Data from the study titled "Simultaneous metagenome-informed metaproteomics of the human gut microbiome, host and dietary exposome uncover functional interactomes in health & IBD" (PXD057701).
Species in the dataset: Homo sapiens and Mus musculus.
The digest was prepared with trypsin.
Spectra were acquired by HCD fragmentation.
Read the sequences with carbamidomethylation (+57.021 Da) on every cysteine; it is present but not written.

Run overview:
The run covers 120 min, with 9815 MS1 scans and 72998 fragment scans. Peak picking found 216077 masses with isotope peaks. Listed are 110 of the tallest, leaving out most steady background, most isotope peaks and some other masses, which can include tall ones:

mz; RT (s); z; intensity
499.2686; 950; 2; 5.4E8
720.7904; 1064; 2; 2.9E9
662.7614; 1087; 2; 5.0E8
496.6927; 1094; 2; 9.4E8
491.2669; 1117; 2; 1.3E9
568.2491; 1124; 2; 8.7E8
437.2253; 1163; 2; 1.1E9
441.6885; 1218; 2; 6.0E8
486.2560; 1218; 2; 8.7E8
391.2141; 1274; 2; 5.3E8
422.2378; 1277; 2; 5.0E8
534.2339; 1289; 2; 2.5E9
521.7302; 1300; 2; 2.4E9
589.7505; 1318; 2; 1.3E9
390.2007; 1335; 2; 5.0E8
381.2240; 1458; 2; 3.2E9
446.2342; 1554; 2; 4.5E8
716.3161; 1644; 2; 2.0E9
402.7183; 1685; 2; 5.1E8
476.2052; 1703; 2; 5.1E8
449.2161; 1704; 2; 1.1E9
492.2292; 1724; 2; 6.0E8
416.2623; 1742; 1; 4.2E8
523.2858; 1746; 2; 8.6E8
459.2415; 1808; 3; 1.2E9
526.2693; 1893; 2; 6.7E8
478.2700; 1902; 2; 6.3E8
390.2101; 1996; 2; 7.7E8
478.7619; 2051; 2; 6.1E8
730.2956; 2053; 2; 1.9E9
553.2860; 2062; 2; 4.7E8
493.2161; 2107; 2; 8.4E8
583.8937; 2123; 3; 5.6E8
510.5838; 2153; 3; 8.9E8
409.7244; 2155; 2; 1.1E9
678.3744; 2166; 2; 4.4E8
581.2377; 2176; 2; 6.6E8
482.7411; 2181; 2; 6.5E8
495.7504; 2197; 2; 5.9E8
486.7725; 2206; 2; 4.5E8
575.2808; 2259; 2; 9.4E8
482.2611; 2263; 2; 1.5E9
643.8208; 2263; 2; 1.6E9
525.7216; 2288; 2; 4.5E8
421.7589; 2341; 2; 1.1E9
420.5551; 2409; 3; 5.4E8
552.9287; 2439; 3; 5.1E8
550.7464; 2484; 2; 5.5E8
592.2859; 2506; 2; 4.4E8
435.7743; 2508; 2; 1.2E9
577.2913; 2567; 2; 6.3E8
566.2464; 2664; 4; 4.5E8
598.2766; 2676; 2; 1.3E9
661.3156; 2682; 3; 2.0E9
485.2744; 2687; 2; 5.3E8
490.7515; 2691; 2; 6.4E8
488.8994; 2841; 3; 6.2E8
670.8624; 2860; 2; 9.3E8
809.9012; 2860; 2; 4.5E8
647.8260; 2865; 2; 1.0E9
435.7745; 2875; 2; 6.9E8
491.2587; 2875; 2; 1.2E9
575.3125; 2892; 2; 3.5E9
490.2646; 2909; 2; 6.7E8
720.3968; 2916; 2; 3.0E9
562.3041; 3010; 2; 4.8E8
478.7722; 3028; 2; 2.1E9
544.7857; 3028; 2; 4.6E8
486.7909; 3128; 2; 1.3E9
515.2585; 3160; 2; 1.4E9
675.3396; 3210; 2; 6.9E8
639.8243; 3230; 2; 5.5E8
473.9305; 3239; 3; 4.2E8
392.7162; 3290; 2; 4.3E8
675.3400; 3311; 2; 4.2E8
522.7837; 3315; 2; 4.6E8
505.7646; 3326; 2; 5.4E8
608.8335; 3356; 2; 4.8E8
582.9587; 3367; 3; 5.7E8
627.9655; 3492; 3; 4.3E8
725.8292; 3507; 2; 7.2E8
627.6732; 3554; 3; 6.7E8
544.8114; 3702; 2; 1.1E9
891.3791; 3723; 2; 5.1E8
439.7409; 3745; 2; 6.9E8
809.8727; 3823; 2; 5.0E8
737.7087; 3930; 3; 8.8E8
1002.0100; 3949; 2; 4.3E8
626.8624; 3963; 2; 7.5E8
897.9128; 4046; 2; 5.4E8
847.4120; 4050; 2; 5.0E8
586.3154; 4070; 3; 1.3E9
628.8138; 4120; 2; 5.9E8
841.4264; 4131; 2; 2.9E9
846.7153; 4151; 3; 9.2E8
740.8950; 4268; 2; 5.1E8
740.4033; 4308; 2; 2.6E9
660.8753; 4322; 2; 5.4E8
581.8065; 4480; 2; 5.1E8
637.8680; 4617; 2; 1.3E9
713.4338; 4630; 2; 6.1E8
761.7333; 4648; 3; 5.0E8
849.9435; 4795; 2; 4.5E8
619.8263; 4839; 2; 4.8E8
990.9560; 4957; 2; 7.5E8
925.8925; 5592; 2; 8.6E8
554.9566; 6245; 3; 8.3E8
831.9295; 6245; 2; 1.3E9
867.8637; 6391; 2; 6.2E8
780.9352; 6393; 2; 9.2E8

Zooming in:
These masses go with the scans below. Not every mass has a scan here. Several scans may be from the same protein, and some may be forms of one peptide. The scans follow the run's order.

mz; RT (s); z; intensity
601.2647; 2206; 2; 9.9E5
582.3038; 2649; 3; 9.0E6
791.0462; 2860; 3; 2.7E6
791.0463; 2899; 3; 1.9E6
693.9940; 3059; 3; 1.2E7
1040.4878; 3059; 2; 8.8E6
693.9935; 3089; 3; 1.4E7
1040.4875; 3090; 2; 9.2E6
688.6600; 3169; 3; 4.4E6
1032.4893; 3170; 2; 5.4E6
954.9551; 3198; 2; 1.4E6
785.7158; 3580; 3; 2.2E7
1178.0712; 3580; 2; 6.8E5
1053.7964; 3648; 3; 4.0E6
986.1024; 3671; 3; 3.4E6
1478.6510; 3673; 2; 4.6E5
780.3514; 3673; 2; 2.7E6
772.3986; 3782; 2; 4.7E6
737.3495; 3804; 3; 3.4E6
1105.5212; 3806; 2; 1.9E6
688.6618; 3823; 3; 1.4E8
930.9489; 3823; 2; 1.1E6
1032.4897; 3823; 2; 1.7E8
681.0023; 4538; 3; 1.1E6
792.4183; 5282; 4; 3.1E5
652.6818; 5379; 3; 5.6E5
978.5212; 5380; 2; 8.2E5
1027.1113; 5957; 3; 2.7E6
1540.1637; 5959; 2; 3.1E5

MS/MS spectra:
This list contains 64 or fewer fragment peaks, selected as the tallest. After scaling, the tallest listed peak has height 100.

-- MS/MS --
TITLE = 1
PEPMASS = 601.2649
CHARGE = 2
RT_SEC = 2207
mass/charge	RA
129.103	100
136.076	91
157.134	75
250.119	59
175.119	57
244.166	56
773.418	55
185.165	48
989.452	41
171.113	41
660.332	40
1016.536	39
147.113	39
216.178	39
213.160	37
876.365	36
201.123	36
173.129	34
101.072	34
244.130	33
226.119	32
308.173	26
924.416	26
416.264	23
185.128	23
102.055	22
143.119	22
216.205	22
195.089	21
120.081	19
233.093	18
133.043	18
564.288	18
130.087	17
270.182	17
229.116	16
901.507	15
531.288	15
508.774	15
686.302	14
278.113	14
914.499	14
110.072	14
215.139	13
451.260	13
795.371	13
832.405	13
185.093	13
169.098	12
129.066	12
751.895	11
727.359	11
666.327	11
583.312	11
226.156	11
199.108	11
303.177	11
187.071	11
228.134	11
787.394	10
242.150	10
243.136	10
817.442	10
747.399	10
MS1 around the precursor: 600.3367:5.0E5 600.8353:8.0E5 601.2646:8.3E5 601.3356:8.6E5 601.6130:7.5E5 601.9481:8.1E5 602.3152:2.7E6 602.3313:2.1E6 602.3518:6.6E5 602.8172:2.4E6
Leading candidate: NYEEYCVPK (confidence 0.85) / none of these (confidence 0.15)
Protein: Kunitz-type protease inhibitor 2 (Spint2, Q9WU03, Mus musculus)
Fragment annotation: immonium E 102.06, y1-H2O 129.10, y1-NH3 130.09, immonium C(cam) 133.04, immonium Y 136.08, y1 147.11, y2-H2O 226.16, y2 244.17, a2 250.12, b2 278.11, y5 666.33, y6 795.37, y7 924.42

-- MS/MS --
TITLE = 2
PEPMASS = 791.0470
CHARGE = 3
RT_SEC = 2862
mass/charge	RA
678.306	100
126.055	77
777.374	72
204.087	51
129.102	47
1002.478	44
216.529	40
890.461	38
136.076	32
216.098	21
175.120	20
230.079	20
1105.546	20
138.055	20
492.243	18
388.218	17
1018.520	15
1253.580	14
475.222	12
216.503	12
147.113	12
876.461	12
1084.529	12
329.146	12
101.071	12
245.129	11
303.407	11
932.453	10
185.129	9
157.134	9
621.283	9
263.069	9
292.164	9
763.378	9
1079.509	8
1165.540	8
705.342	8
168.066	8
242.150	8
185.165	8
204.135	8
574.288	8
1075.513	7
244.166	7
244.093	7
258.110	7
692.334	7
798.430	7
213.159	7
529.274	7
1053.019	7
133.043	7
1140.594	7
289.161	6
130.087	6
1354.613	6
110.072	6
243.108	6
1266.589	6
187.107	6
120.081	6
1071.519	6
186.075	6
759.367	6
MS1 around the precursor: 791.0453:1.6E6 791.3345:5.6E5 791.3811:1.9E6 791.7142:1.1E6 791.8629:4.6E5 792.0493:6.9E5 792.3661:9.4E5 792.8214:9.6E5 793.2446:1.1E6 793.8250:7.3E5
Leading candidate: YKGTAGNALM(ox)DGASQLVGEN(hexnac)R (confidence 0.90)
Protein: Fibrinogen beta chain (Fgb, Q8K0E8, Mus musculus)
Fragment annotation: immonium Q 101.07, immonium Y 136.08, y1 175.12, internal GAS 216.10, internal AGN 243.11, internal DGA 244.09, b2 292.16, y2-NH3 475.22, y2 492.24, y3 621.28, y4 678.31, b7 692.33, y5-H2O 759.37, b8 763.38, y5 777.37, b9 876.46, y6 890.46, y7 1018.52, y8 1105.55, b13 1266.59

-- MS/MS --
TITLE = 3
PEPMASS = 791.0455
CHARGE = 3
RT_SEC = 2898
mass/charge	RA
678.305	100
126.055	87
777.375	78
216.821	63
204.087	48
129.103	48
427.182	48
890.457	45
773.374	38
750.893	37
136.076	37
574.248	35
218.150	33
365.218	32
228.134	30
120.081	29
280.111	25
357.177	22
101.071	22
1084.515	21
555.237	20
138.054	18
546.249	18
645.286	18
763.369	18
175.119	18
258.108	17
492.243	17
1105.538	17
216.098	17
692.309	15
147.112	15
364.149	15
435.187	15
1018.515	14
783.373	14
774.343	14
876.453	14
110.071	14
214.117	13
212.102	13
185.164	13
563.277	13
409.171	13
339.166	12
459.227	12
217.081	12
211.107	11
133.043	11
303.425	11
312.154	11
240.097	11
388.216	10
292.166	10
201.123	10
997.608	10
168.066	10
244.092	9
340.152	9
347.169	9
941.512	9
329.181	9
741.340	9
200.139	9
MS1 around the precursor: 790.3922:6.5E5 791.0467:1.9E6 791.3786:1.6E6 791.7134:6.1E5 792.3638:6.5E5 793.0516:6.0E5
Same precursor as scan 2. Shared peaks include scan 2's b9, y1, y2, y4, y5, y6, y7 and y8.
Leading candidate: YKGTAGNALM(ox)DGASQLVGEN(hexnac)R (confidence 0.90)
Protein: Fibrinogen beta chain (Fgb, Q8K0E8, Mus musculus)
Fragment annotation: immonium Q 101.07, immonium Y 136.08, y1 175.12, internal GAS 216.10, internal DGA 244.09, b2 292.17, internal SQL 329.18, y2 492.24, y4 678.31, b15++ 741.34, b8 763.37, y5 777.38, b9 876.45, y6 890.46, y7 1018.52, y8 1105.54

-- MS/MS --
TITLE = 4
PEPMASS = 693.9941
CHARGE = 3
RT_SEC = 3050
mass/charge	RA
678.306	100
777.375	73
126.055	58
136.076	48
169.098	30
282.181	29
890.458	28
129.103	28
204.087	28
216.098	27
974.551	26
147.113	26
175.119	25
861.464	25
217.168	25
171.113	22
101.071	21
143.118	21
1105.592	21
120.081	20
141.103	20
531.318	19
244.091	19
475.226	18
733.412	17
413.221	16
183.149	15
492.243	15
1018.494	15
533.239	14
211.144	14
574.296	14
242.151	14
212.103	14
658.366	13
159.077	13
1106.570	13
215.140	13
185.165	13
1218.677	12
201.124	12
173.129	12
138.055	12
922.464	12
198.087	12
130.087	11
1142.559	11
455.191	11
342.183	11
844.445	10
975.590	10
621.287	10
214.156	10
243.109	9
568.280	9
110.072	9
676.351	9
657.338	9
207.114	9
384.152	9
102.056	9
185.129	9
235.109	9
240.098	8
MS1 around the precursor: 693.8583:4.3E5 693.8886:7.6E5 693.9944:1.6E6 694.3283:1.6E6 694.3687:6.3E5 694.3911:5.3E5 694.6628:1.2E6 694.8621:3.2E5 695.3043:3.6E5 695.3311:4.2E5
Leading candidate: GTAGNALM(ox)DGASQLVGEN(hexnac)R (confidence 0.40) / none of these (confidence 0.60)
Protein: Fibrinogen beta chain (Fgb, Q8K0E8, Mus musculus), if the peptide is right
Fragment annotation: immonium Q 101.07, immonium E 102.06, b2 159.08, y1 175.12, internal GAS-H2O 198.09, b3-H2O 212.10, internal GAS 216.10, internal AGN 243.11, internal DGA 244.09, b5-NH3 384.15, b6-NH3 455.19, y2 492.24, b7-NH3 568.28, y3 621.29, y4 678.31, y5 777.38, y6 890.46

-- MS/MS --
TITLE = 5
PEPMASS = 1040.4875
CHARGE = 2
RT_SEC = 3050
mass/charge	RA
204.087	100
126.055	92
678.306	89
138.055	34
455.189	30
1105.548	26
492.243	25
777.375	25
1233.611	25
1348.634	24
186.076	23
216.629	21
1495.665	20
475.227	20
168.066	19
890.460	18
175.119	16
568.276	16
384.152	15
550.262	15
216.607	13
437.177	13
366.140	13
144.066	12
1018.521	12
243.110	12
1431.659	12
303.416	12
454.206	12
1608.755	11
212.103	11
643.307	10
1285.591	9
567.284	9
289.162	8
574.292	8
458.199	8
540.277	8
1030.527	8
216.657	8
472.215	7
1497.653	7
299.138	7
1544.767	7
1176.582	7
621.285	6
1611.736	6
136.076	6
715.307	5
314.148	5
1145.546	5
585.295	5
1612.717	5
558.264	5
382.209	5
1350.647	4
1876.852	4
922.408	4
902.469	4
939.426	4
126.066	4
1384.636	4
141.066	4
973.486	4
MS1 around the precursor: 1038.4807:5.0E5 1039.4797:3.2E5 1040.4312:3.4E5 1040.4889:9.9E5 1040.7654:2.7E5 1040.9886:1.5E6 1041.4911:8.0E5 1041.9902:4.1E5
Relative to scan 3, this peptide measures about 291.15 Da lighter. Recurring here: scan 3's y1, y2, y4, y5, y6, y7 and y8. Moved by the same mass: that scan's b8 to 472.22 (b6 here), b9 to 585.30 (b7 here).
Leading candidate: GTAGNALM(ox)DGASQLVGEN(hexnac)R (confidence 0.85) / none of these (confidence 0.15)
Protein: Fibrinogen beta chain (Fgb, Q8K0E8, Mus musculus)
Fragment annotation: b2-H2O 141.07, y1 175.12, b3-H2O 212.10, internal AGN 243.11, internal AGNA 314.15, b5-NH3 384.15, b6-H2O 454.21, b6-NH3 455.19, b6 472.22, y2 492.24, b7-H2O 567.28, b7-NH3 568.28, b7 585.30, y3 621.29, y4 678.31, b8-NH3 715.31, y5 777.38, y6 890.46, y7 1018.52, y8 1105.55, y9 1176.58, y10 1233.61, b14-H2O 1285.59, y11 1348.63, y12 1495.67, y13-CH4SO 1544.77, y13 1608.76

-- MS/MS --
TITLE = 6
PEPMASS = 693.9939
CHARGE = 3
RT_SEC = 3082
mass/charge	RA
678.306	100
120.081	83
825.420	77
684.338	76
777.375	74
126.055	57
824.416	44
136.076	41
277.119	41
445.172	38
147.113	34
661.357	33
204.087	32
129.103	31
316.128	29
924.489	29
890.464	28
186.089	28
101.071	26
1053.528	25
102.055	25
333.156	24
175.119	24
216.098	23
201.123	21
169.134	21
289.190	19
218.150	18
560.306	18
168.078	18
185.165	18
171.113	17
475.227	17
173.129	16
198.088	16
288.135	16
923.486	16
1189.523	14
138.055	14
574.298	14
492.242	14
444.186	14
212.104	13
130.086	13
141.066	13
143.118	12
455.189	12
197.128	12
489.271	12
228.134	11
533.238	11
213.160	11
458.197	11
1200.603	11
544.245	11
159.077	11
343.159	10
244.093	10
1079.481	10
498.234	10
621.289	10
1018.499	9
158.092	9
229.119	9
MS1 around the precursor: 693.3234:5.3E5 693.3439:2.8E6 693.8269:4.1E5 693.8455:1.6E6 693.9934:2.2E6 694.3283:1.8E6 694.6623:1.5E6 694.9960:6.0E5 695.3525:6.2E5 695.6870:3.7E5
Leading candidate: GTAGNALM(ox)DGASQLVGEN(hexnac)R (confidence 0.40) / none of these (confidence 0.60)
Protein: Fibrinogen beta chain (Fgb, Q8K0E8, Mus musculus), if the peptide is right
Fragment annotation: immonium Q 101.07, immonium E 102.06, b2-H2O 141.07, y1-NH3 158.09, b2 159.08, y1 175.12, internal GAS-H2O 198.09, b3-H2O 212.10, internal GAS 216.10, internal DGA 244.09, b6-NH3 455.19, y2 492.24, y3 621.29, y4 678.31, y5 777.38, y6 890.46

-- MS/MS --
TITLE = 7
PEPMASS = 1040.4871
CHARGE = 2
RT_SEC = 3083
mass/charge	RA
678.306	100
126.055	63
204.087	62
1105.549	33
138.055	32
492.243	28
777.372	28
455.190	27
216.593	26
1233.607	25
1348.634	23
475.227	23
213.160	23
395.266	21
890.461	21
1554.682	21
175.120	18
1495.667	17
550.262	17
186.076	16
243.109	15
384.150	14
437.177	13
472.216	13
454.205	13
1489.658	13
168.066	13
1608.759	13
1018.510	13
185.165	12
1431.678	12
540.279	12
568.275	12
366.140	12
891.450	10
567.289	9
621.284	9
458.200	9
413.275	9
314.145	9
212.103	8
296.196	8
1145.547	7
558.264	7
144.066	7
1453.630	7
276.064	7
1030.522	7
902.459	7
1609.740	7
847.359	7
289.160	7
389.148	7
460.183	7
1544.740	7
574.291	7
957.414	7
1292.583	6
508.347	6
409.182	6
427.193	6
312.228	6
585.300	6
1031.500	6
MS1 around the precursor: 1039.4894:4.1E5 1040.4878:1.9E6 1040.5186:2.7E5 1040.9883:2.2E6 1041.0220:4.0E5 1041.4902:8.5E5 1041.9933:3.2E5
Same precursor as scan 5. Recurring here: that scan's y5, y6, y7, y8, y10, y11, y12 and y13.
Leading candidate: GTAGNALM(ox)DGASQLVGEN(hexnac)R (confidence 0.90)
Protein: Fibrinogen beta chain (Fgb, Q8K0E8, Mus musculus)
Fragment annotation: y1 175.12, internal LV-CO 185.17, b3-H2O 212.10, internal LV 213.16, internal AGN 243.11, internal AGNA 314.15, b5-NH3 384.15, b6-H2O 454.21, b6-NH3 455.19, b6 472.22, y2 492.24, b7-H2O 567.29, b7-NH3 568.28, b7 585.30, y3 621.28, y4 678.31, y5 777.37, b9 847.36, y6 890.46, b11-H2O 957.41, y7 1018.51, y8 1105.55, y10 1233.61, y11 1348.63, y12-CH4SO 1431.68, y12 1495.67, y13 1608.76

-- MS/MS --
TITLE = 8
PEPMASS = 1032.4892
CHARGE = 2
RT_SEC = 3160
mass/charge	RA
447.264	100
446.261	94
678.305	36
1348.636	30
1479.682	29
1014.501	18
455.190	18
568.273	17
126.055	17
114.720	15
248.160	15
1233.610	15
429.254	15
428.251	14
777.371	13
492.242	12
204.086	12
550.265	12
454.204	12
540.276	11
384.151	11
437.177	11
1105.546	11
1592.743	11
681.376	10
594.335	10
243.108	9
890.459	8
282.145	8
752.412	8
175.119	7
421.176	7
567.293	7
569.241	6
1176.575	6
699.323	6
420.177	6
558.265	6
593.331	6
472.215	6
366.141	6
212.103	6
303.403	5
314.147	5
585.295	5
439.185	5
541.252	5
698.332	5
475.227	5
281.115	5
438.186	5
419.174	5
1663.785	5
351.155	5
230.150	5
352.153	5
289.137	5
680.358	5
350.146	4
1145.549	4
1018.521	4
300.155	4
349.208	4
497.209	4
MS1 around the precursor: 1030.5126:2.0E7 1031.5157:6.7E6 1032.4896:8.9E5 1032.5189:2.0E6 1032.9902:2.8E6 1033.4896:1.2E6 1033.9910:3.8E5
Against scan 7, this peptide measures about 16.00 Da lighter. The peaks in common include scan 7's y2, y4, y5, y6, y7, y8, y10 and y11. Shifted by that mass: that scan's y12 to 1479.68, y13 to 1592.74.
Leading candidate: GTAGNALMDGASQLVGEN(hexnac)R (confidence 0.90)
Protein: Fibrinogen beta chain (Fgb, Q8K0E8, Mus musculus)
Fragment annotation: y1 175.12, b3-H2O 212.10, internal AGN 243.11, internal AGNA 314.15, b5-NH3 384.15, internal SQLV 428.25, b6-H2O 454.20, b6-NH3 455.19, b6 472.22, y2 492.24, b7-H2O 567.29, b7-NH3 568.27, b7 585.30, y4 678.31, b8-H2O 698.33, b8-NH3 699.32, y5 777.37, y6 890.46, y7 1018.52, y8 1105.55, y9 1176.58, y10 1233.61, y11 1348.64, y12 1479.68, y13 1592.74, y14 1663.79

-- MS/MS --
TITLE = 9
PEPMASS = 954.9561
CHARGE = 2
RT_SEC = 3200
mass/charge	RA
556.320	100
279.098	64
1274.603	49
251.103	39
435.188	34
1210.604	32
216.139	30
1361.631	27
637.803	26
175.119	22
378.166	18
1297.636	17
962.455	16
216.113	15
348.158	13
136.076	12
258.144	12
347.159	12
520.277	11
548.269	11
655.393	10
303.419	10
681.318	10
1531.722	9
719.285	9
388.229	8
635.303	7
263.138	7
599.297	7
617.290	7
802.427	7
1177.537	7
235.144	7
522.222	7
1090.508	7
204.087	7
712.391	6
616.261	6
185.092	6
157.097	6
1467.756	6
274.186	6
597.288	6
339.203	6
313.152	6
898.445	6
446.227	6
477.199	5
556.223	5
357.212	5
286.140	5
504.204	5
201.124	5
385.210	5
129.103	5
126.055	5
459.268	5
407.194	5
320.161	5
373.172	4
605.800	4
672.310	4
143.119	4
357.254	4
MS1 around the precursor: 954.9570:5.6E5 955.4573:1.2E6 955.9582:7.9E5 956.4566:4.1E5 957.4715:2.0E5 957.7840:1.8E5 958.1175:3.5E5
Leading candidate: DYVGLSPSQCM(ox)VPANVR (confidence 0.99)
Protein: Trefoil factor 3 (Tff3, Q62395, Mus musculus)
Fragment annotation: internal VG-CO 129.10, immonium Y 136.08, internal VG 157.10, y1 175.12, internal SP 185.09, internal LS 201.12, internal YV-CO 235.14, a2 251.10, internal GLS 258.14, internal YV 263.14, y2 274.19, b2 279.10, internal PSQ 313.15, internal YVG 320.16, internal VGLS 357.21, b3 378.17, internal LSPS 385.21, y3 388.23, a4 407.19, b4 435.19, y4 459.27, a5 520.28, b5 548.27, y5 556.32, y11-CH4SO++ 605.80, b6-H2O 617.29, b6 635.30, y11++ 637.80, y6 655.39, y12-H2O++ 672.31, y12++ 681.32, internal PSQCM(ox)V 719.29, y7 802.43, y8 962.46, y9 1090.51, y10 1177.54, y11-CH4SO 1210.60, y11 1274.60, y12-CH4SO 1297.64, y12 1361.63, y14 1531.72

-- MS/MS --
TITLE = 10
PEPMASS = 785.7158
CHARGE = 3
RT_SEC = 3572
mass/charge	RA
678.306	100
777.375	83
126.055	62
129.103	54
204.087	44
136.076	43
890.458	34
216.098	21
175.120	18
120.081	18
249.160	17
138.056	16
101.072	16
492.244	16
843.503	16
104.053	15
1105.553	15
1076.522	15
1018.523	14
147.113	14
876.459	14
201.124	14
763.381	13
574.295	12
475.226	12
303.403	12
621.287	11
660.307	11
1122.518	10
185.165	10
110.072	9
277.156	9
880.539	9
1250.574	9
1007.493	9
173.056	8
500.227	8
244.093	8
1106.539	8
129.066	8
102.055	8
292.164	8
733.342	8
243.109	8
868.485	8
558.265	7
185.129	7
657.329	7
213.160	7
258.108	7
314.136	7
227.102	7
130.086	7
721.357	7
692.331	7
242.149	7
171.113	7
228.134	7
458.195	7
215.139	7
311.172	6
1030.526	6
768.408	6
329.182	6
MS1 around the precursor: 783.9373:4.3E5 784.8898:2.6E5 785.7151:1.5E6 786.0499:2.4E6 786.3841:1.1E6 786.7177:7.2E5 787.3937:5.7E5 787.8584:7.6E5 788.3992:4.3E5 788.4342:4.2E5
Relative to scan 3, the neutral mass is about 15.99 Da lighter. Shared peaks include scan 3's b9, y1, y2, y4, y5, y6, y7 and y8. Moved by the same mass, divided by the ion's charge: that scan's b15++ to 733.34.
Leading candidate: YKGTAGNALMDGASQLVGEN(hexnac)R (confidence 0.90)
Protein: Fibrinogen beta chain (Fgb, Q8K0E8, Mus musculus)
Fragment annotation: immonium Q 101.07, immonium E 102.06, immonium M 104.05, internal AG 129.07, immonium Y 136.08, internal DG 173.06, y1 175.12, internal AL 185.13, internal LV-CO 185.17, internal LV 213.16, internal SQ 216.10, internal QL 242.15, internal AGN 243.11, internal DGA 244.09, b2 292.16, internal SQL-H2O 311.17, internal SQL 329.18, y2 492.24, y3 621.29, y4-H2O 660.31, y4 678.31, b7 692.33, b15++ 733.34, b8 763.38, y5 777.38, b9 876.46, y6 890.46, b10 1007.49, y7 1018.52, y8 1105.55, b11 1122.52, b13 1250.57

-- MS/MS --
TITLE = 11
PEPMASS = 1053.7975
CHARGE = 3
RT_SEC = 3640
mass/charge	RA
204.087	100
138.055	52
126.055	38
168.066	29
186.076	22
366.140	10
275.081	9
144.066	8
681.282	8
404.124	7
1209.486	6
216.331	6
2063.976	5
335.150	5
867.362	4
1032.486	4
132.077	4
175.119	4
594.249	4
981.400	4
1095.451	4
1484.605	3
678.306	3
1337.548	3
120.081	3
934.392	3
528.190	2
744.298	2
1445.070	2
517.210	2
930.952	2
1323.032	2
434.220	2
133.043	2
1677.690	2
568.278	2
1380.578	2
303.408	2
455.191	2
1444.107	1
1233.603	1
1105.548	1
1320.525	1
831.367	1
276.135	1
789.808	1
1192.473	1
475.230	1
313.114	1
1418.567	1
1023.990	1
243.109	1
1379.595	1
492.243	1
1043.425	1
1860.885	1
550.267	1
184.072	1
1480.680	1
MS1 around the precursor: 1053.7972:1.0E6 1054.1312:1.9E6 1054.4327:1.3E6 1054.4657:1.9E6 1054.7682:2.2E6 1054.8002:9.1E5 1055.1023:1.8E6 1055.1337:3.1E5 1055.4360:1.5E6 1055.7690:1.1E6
Leading candidate: unidentified

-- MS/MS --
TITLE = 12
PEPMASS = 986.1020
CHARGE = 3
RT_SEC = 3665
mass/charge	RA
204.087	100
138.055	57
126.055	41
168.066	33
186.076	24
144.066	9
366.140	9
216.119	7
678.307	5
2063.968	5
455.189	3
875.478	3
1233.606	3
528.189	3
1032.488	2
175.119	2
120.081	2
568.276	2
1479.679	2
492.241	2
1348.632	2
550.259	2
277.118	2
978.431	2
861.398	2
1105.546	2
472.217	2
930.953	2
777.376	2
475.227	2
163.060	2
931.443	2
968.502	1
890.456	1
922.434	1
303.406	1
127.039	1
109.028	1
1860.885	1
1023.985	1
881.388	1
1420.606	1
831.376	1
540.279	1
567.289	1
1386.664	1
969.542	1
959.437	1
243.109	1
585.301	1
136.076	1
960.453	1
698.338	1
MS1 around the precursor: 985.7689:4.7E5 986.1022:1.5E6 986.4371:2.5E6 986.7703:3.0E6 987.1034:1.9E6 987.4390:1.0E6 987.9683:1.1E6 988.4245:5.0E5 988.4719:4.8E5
Leading candidate: GTAGNALMDGASQLVGEN(HexNAc3Hex3)R (confidence 0.90)
Protein: Fibrinogen beta chain (Fgb, Q8K0E8, Mus musculus)
Fragment annotation: HexNAc fragment 138.06, HexNAc fragment 144.07, HexNAc-2H2O 168.07, y1 175.12, HexNAc-H2O 186.08, HexNAc 204.09, internal AGN 243.11, HexHexNAc 366.14, b6-NH3 455.19, b6 472.22, y4 475.23, Hex2HexNAc 528.19, b7-H2O 567.29, b7-NH3 568.28, b7 585.30, b8-H2O 698.34, b9 831.38, Y0++ 930.95, Y1++ 1032.49, b15 1386.66, Y0 1860.89, Y1 2063.97

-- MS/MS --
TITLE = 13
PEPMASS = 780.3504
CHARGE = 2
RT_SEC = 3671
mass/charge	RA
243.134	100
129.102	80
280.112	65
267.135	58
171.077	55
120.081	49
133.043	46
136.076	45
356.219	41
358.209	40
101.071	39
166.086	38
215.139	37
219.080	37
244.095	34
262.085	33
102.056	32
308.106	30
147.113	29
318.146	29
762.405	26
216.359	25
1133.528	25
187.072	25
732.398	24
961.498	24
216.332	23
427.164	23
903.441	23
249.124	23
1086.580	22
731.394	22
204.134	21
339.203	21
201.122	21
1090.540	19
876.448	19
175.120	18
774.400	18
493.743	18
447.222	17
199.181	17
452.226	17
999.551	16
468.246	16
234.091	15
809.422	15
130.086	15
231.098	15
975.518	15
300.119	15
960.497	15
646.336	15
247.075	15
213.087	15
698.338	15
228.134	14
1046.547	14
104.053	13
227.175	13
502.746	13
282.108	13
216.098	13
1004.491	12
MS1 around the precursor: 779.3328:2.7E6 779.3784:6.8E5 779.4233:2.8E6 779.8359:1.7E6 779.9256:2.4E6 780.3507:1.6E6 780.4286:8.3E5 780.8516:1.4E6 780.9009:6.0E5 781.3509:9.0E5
Leading candidate: CFKPLQETECTF (confidence 0.99)
Protein: Trefoil factor 3 (Tff3, Q62395, Mus musculus)
Fragment annotation: immonium Q 101.07, immonium E 102.06, immonium F 120.08, a1 133.04, y1 166.09, y2-H2O 249.12, y2 267.14, a2 280.11, b2 308.11, internal PLQ 339.20, y3 427.16, b7++ 452.23, internal PLQE 468.25, b8-H2O++ 493.74, b8++ 502.75, b5 646.34, internal PLQETE 698.34, b6 774.40, b7 903.44, b8 1004.49, b9 1133.53

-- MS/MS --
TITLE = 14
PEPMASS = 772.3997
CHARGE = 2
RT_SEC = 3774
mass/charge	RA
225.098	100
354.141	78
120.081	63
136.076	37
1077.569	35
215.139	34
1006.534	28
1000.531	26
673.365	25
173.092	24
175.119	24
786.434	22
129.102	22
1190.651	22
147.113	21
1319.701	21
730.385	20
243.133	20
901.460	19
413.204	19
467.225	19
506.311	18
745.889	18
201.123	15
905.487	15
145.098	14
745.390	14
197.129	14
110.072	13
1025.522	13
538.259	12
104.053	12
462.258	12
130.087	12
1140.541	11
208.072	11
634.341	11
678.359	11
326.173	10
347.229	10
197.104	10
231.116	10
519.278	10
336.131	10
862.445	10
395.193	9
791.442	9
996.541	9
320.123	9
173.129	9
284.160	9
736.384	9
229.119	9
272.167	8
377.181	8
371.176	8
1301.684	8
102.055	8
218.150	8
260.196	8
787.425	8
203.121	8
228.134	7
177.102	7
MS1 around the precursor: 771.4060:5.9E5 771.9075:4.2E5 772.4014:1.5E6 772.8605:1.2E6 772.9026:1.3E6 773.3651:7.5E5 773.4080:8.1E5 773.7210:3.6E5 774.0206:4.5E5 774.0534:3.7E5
Leading candidate: unknown

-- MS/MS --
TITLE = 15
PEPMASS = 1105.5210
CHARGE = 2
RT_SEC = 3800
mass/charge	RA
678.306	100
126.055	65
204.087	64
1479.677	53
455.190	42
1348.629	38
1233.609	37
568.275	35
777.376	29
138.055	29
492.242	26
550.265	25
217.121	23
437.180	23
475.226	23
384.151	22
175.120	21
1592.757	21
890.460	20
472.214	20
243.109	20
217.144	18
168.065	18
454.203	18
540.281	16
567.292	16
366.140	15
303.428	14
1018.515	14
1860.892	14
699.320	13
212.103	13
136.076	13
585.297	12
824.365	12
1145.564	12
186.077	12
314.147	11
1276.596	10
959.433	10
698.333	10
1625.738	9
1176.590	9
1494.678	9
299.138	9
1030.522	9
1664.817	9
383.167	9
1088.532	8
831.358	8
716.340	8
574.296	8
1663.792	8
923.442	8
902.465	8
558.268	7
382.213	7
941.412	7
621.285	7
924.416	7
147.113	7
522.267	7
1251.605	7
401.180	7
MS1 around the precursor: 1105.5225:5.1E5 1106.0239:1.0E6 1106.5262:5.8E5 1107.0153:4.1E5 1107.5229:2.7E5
Compared with scan 5, this peptide measures about 130.07 Da heavier. The peaks in common include that scan's b6 and b7. Shifted by that mass: scan 5's y12 to 1625.74 (y15 here).
Leading candidate: GTAGNALMDGASQLVGENRTM(ox)T (confidence 0.90)
Protein: Fibrinogen beta chain (Fgb, Q8K0E8, Mus musculus)
Fragment annotation: b3-H2O 212.10, internal AGN 243.11, internal AGNA 314.15, b5-H2O 383.17, b5-NH3 384.15, b5 401.18, b6-H2O 454.20, b6-NH3 455.19, b6 472.21, b7-H2O 567.29, b7-NH3 568.28, y5-CH4SO 574.30, b7 585.30, b8-H2O 698.33, b8-NH3 699.32, b8 716.34, y7 824.37, b9 831.36, y8 923.44, b11-H2O 941.41, b11 959.43, y9-H2O 1018.52, y11-H2O 1233.61, y11 1251.61, y14 1494.68, y15 1625.74

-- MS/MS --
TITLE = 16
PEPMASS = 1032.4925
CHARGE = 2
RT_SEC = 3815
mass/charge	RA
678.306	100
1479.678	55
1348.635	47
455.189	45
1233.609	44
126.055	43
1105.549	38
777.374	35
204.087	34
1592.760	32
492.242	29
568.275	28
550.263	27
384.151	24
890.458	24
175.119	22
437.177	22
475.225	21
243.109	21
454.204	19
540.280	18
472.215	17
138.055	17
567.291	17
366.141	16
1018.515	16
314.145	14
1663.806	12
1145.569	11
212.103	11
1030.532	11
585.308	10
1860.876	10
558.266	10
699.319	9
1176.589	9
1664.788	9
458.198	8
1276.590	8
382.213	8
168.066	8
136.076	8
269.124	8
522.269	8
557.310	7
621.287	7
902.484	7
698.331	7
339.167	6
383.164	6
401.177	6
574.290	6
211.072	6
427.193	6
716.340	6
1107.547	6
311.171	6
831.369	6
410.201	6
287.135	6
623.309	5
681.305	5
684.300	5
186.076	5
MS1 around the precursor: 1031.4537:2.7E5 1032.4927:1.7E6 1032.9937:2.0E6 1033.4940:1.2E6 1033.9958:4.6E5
Same precursor as scan 8, but 11 min later. The peaks in common include scan 8's y7, y8, y9, y10, y11, y12, y13 and y14.
Leading candidate: GTAGNALMDGASQLVGEN(hexnac)R (confidence 0.90)
Protein: Fibrinogen beta chain (Fgb, Q8K0E8, Mus musculus)
Fragment annotation: y1 175.12, b3-H2O 212.10, internal AGN 243.11, b4-H2O 269.12, b4 287.14, internal AGNA 314.15, b5-H2O 383.16, b5-NH3 384.15, b5 401.18, b6-H2O 454.20, b6-NH3 455.19, b6 472.22, y2 492.24, b7-H2O 567.29, b7-NH3 568.28, y3 621.29, y4 678.31, b8-H2O 698.33, b8-NH3 699.32, b8 716.34, y5 777.37, b9 831.37, y6 890.46, y7 1018.52, y8 1105.55, y9 1176.59, y10 1233.61, y11 1348.64, y12 1479.68, y13 1592.76, y14 1663.81

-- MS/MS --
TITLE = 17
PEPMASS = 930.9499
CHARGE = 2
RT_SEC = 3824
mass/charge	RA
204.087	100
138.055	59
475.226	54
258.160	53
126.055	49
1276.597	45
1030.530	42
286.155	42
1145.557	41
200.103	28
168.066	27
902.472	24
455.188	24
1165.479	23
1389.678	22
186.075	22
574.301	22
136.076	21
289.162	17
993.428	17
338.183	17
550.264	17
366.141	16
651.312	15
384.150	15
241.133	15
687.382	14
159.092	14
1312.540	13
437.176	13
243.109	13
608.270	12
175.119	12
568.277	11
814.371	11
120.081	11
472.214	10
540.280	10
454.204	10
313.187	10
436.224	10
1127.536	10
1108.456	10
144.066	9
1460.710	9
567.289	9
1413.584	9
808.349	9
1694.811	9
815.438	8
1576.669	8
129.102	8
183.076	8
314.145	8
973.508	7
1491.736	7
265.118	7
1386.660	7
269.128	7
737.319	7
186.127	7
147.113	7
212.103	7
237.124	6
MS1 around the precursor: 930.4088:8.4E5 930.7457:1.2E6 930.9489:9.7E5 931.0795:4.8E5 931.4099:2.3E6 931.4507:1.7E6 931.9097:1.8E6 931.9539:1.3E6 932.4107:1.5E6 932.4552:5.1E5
Compared with scan 8, this peptide measures about 203.08 Da lighter. Recurring here: scan 8's b6 and y1. Moved by the same mass: scan 8's y2 to 289.16, y4 to 475.23, y5 to 574.30, y6 to 687.38, y7 to 815.44.
Leading candidate: GTAGNALMDGASQLVGENR (confidence 0.99)
Protein: Fibrinogen beta chain (Fgb, Q8K0E8, Mus musculus)
Fragment annotation: y1 175.12, b3-H2O 212.10, internal AGN 243.11, b4-H2O 269.13, y2 289.16, internal AGNA 314.15, b5-NH3 384.15, b6-H2O 454.20, b6-NH3 455.19, b6 472.21, y4 475.23, b7-H2O 567.29, b7-NH3 568.28, y5 574.30, y6 687.38, y7 815.44, y8 902.47, y9 973.51, y10 1030.53, y11-H2O 1127.54, y11 1145.56, y12 1276.60, b15 1386.66, y13 1389.68, y14 1460.71

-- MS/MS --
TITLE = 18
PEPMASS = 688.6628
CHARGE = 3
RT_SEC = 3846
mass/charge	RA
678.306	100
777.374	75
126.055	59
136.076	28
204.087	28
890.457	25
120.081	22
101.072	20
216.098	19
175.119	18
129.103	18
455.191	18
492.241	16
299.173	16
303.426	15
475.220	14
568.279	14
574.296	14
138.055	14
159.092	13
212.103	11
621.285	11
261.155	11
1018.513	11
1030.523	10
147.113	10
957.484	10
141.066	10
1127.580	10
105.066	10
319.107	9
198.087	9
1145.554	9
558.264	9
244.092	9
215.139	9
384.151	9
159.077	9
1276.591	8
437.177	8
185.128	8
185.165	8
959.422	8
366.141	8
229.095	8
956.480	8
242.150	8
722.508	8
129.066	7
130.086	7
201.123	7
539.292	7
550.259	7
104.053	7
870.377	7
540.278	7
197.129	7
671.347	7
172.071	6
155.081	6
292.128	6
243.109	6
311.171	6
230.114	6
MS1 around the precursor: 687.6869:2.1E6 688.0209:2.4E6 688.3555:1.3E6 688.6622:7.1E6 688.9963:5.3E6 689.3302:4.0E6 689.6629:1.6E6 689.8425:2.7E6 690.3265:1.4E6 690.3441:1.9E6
The same neutral mass as scan 8, at another charge, but 11 min later. Shared peaks include scan 8's y1, y2, y4, y5, y6 and y7.
Leading candidate: GTAGNALMDGASQLVGEN(hexnac)R (confidence 0.90)
Protein: Fibrinogen beta chain (Fgb, Q8K0E8, Mus musculus)
Fragment annotation: immonium Q 101.07, immonium M 104.05, internal AG 129.07, b2-H2O 141.07, b2 159.08, internal GN 172.07, y1 175.12, internal AL 185.13, internal SQ-H2O 198.09, b3-H2O 212.10, internal SQ 216.10, b3 230.11, internal QL 242.15, internal AGN 243.11, internal DGA 244.09, internal NAL 299.17, b5-NH3 384.15, b6-NH3 455.19, y2-NH3 475.22, y2 492.24, b7-NH3 568.28, y3 621.29, y4 678.31, y5 777.37, b10-H2O 870.38, y6 890.46, b11 959.42, y7 1018.51

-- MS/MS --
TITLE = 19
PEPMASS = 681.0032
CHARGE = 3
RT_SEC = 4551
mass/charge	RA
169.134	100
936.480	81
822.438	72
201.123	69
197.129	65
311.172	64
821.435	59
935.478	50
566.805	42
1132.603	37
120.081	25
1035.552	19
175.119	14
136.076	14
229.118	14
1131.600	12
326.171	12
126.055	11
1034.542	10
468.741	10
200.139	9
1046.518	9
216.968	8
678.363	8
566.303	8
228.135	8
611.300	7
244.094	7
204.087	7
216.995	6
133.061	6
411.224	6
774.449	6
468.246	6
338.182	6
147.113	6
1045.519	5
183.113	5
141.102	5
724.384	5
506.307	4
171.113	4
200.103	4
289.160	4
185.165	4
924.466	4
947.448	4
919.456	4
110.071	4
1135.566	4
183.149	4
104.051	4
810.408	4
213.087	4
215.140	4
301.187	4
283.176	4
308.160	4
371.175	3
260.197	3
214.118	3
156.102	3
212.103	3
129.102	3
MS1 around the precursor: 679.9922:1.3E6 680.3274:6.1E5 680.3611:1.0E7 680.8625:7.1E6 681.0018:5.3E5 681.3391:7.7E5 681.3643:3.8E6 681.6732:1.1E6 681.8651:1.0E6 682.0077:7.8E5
Leading candidate: no peptide assigned

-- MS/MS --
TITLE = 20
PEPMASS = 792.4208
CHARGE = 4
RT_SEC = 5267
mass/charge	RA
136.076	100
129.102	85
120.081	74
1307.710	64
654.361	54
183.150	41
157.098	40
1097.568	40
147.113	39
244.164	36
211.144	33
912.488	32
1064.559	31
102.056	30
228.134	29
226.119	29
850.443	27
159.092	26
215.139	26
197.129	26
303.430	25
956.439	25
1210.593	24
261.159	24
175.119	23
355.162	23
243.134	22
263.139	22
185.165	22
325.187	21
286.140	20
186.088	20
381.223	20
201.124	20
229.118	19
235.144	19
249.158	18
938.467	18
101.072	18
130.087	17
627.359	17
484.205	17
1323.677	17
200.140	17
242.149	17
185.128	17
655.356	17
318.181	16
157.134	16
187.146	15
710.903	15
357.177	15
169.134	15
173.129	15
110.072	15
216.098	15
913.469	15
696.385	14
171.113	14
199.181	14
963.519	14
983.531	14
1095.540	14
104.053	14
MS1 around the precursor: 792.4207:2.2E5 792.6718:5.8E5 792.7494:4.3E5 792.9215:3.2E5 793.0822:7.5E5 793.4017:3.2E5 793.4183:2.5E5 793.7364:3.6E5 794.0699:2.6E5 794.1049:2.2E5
Leading candidate: none found

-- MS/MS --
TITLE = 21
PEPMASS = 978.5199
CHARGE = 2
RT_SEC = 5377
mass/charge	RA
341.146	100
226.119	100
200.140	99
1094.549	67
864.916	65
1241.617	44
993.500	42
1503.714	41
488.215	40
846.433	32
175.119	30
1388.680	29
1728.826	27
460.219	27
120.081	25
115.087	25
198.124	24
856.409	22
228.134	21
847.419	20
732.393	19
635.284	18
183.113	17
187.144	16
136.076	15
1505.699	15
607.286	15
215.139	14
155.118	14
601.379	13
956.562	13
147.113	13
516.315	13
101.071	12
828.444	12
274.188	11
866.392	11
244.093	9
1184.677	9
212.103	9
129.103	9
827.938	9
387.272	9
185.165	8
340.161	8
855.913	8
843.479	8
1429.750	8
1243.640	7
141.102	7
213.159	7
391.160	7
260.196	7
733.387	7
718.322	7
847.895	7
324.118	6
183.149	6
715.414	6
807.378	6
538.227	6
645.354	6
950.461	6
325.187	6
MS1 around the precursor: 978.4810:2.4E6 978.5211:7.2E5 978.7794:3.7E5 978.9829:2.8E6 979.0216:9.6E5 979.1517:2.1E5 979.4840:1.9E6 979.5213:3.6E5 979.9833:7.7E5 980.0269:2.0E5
Leading candidate: TISPQNMDILQNPLMIK (confidence 0.90)
Protein: Alpha-N-acetylgalactosaminidase (Naga, Q9QWR8, Mus musculus)
Fragment annotation: immonium Q 101.07, y1-H2O 129.10, y1 147.11, a2 187.14, b2 215.14, y2 260.20, y5 601.38, y6 715.41, y14++ 827.94, y14++ iso1 828.44, y7 843.48, y8 956.56, y10 1184.68, b11 1241.62, y12 1429.75
Likely also present: NIPQDFFTFNSEEIVR/2 at m/z 978.48, with y1 175.12, b2 228.13, y2 274.19, b3 325.19, y3 387.27, y4 516.32, y5 645.35, y6 732.39, y7 846.43, y8 993.50, y9 1094.55, y11 1388.68, y12 1503.71, y14 1728.83

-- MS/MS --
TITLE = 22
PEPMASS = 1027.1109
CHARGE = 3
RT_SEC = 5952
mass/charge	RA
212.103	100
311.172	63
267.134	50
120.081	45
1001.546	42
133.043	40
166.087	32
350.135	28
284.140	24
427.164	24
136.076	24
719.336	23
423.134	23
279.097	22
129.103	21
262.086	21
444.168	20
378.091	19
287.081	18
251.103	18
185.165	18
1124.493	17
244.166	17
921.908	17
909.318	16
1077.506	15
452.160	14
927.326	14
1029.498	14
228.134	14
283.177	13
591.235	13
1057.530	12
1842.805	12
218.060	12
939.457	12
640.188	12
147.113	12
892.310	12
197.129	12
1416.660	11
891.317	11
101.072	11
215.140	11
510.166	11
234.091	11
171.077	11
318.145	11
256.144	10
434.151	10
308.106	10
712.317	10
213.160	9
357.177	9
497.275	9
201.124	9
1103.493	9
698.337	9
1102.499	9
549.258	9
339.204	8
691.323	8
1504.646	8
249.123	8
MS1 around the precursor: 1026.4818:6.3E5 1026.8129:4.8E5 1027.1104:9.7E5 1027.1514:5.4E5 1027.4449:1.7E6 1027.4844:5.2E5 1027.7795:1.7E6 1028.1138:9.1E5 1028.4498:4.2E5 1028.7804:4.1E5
Compared with scan 13, the neutral mass is about 1519.62 Da heavier. Shared peaks include scan 13's y1, y2 and y3.
Leading candidate: GCCFDSSIPNVPWCFKPLQETECTF (confidence 0.90)
Protein: Trefoil factor 3 (Tff3, Q62395, Mus musculus)
Fragment annotation: immonium Q 101.07, immonium F 120.08, immonium C(cam) 133.04, y1 166.09, b2 218.06, y2-H2O 249.12, y2 267.13, internal PNV 311.17, internal PLQ 339.20, internal FDS 350.14, b3 378.09, internal CFD 423.13, y3 427.16, internal PWC 444.17, internal CFDS 510.17, internal PWCF 591.24, b5 640.19, y11-H2O++ 691.32, internal PLQETE 698.34, internal PWCFK 719.34, b8-H2O 909.32, y14++ 921.91, b8 927.33, y9 1124.49, y14 1842.81

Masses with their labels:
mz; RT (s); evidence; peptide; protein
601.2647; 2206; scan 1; NYEEYCVPK; Spint2
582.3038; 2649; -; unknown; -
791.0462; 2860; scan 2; YKGTAGNALM(ox)DGASQLVGEN(hexnac)R; Fgb
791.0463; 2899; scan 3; YKGTAGNALM(ox)DGASQLVGEN(hexnac)R; Fgb
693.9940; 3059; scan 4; GTAGNALM(ox)DGASQLVGEN(hexnac)R (only a guess); Fgb, if the peptide is right
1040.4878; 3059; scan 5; GTAGNALM(ox)DGASQLVGEN(hexnac)R; Fgb
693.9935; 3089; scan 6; GTAGNALM(ox)DGASQLVGEN(hexnac)R (only a guess); Fgb, if the peptide is right
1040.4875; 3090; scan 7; GTAGNALM(ox)DGASQLVGEN(hexnac)R; Fgb
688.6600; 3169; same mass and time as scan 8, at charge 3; GTAGNALMDGASQLVGEN(hexnac)R; Fgb
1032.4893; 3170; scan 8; GTAGNALMDGASQLVGEN(hexnac)R; Fgb
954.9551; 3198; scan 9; DYVGLSPSQCM(ox)VPANVR; Tff3
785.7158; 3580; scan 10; YKGTAGNALMDGASQLVGEN(hexnac)R; Fgb
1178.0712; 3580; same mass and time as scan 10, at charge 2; YKGTAGNALMDGASQLVGEN(hexnac)R; Fgb
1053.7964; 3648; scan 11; unknown; -
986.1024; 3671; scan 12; GTAGNALMDGASQLVGEN(HexNAc3Hex3)R; Fgb
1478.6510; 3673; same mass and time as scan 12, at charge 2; GTAGNALMDGASQLVGEN(HexNAc3Hex3)R; Fgb
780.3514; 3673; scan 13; CFKPLQETECTF; Tff3
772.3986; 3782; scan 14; unknown; -
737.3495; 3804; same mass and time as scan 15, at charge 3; GTAGNALMDGASQLVGENRTM(ox)T; Fgb
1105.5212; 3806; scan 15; GTAGNALMDGASQLVGENRTM(ox)T; Fgb
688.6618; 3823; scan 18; GTAGNALMDGASQLVGEN(hexnac)R; Fgb
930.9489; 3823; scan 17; GTAGNALMDGASQLVGENR; Fgb
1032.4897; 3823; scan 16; GTAGNALMDGASQLVGEN(hexnac)R; Fgb
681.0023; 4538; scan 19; unknown; -
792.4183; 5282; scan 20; unknown; -
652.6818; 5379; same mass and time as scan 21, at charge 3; TISPQNMDILQNPLMIK; Naga
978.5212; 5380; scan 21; TISPQNMDILQNPLMIK; Naga
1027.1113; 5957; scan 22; GCCFDSSIPNVPWCFKPLQETECTF; Tff3
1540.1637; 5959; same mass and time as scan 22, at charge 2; GCCFDSSIPNVPWCFKPLQETECTF; Tff3

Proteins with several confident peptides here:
- Scans 2, 3, 5, 7, 8, 10, 12, 15, 16, 17 and 18: 3 peptides of Fibrinogen beta chain (Fgb, Q8K0E8, Mus musculus). These scans cover residues 365-388 of its 481 residues. Scans 4 and 6 may belong here too.
- Scans 9, 13 and 22: 3 peptides of Trefoil factor 3 (Tff3, Q62395, Mus musculus). These scans cover residues 24-40 and 57-81 of its 81 residues.